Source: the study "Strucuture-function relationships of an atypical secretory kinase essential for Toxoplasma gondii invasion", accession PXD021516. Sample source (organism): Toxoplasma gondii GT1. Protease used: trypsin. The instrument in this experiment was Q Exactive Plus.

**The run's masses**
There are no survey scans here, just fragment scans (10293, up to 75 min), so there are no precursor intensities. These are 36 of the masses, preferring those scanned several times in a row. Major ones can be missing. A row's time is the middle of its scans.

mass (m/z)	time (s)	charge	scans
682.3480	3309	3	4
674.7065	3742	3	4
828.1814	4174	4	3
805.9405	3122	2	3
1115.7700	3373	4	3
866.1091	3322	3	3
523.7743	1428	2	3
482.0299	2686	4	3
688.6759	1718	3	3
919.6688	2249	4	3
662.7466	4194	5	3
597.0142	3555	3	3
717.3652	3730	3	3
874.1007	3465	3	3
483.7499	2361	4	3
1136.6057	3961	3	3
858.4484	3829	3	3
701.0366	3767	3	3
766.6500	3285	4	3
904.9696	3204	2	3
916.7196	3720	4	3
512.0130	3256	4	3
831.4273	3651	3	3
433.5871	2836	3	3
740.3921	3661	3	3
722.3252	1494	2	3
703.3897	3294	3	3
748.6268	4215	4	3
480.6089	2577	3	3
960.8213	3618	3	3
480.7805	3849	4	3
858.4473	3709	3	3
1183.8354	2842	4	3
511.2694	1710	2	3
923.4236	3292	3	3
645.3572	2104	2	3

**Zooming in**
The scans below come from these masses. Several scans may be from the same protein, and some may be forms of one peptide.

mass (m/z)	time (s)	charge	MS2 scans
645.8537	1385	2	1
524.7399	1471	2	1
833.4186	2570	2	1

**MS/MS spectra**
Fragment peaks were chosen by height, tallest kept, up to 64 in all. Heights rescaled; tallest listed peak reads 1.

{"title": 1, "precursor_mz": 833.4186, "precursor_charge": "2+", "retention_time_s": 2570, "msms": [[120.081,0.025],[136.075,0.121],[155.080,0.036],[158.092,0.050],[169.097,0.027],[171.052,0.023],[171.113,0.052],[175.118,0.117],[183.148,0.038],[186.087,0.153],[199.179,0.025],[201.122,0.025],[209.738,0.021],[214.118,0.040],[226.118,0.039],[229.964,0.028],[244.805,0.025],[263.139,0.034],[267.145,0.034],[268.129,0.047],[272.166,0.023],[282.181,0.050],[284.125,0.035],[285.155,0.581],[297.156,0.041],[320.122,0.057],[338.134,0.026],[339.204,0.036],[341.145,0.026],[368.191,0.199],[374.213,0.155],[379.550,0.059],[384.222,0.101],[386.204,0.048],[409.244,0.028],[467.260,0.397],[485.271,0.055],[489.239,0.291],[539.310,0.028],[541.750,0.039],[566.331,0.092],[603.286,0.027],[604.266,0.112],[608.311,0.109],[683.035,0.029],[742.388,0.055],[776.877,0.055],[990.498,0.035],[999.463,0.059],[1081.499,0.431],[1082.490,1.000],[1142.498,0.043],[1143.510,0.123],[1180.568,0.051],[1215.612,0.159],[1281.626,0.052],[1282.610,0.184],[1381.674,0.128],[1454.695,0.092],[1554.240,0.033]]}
Peak labels:
- 175.12: y1
- 374.21: y3
- 489.24: y4
- 603.29: y5
- 1081.50: y9
- 1180.57: y10
- 1281.63: y11
- 186.09: b2
- 285.16: b3
- 384.22: b4
- 485.27: b5
- 267.15: b3-H2O
- 268.13: b3-NH3
- 467.26: b5-H2O
- 566.33: b6-H2O
- 158.09: a2
- 169.10: PA internal
- 171.11: AV internal
- 201.12: VT internal
- 120.08: F immonium
- 136.08: Y immonium
First choice: NAVVTVPAYFNDAQR as its M+1 isotope
Conf.: good, 90%
Protein: Chaperonin protein BiP (TGGT1_311720, A0A125YJG4)

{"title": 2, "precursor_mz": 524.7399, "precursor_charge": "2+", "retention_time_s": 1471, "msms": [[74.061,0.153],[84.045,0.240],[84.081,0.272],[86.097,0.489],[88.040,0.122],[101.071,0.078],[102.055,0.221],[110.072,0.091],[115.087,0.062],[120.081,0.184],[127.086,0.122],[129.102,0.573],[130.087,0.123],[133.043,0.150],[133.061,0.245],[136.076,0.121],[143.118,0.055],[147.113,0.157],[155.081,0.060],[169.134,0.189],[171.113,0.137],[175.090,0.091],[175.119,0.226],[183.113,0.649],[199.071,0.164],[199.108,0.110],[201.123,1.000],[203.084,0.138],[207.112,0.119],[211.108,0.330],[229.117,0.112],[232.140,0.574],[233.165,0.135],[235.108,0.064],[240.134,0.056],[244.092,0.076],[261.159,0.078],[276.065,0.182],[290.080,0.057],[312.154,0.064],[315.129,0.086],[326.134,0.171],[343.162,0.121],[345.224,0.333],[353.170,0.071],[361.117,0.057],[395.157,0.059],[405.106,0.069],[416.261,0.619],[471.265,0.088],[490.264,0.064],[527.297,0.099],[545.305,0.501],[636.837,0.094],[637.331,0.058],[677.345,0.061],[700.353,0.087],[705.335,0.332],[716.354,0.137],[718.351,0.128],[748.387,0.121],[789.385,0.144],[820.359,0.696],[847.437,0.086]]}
Peak labels:
- 175.12: y1
- 232.14: y2
- 345.22: y3
- 416.26: y4
- 545.31: y5
- 705.34: y6
- 353.17: y6^2
- 820.36: y7
- 229.12: b2
- 527.30: y5-H2O
- 211.11: b2-H2O
- 326.13: b3-H2O
- 102.06: a1
- 201.12: a2
- 143.12: LG-CO internal
- 171.11: LG internal
- 276.07: DC[Carbamidomethyl] internal
- 290.08: C[Carbamidomethyl]E internal
- 361.12: C[Carbamidomethyl]EA internal
- 405.11: DC[Carbamidomethyl]E internal
- 84.05: E-H2O immonium
- 86.10: L/I immonium
- 88.04: D immonium
- 133.04: C(cam) immonium
First choice: EVDC[Carbamidomethyl]EALGR
Conf.: firm, 99%
Protein: lipoate--protein ligase (TGGT1_271820, S7V4K7)

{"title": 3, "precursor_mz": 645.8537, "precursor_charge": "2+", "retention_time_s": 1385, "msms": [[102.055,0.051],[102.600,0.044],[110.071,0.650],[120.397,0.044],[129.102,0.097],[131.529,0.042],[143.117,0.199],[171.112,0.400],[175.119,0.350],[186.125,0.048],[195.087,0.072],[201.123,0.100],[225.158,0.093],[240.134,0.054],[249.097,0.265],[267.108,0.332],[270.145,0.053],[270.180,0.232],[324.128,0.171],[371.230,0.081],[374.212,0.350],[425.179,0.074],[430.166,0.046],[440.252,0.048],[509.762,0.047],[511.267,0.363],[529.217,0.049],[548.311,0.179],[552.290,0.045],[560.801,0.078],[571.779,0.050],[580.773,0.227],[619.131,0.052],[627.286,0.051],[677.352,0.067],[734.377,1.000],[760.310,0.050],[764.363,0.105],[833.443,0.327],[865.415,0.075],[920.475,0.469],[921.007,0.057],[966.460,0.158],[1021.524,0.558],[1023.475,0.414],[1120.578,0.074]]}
Peak labels:
- 175.12: y1
- 548.31: y5
- 677.35: y6
- 734.38: y7
- 833.44: y8
- 920.48: y9
- 1021.52: y10
- 511.27: y10^2
- 1120.58: y11
- 560.80: y11^2
- 171.11: b2
- 270.18: b3
- 371.23: b4
- 552.29: y11-NH3^2
- 440.25: b5-H2O
- 143.12: a2
- 201.12: VT internal
- 102.06: E immonium
First choice: GLVTSVGESGTKR
Conf.: firm, 99%
Protein: lipoate--protein ligase (TGGT1_271820, S7V4K7)

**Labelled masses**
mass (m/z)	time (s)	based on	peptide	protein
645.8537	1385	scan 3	GLVTSVGESGTKR	lipoate--protein ligase (S7V4K7)
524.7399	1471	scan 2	EVDC[Carbamidomethyl]EALGR	lipoate--protein ligase (S7V4K7)
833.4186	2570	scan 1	NAVVTVPAYFNDAQR as its M+1 isotope	Chaperonin protein BiP (A0A125YJG4)

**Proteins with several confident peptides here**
- Scans 2 and 3: 2 peptides of lipoate--protein ligase (TGGT1_271820, S7V4K7). These scans cover residues 132-144 and 278-286 of its 476 residues.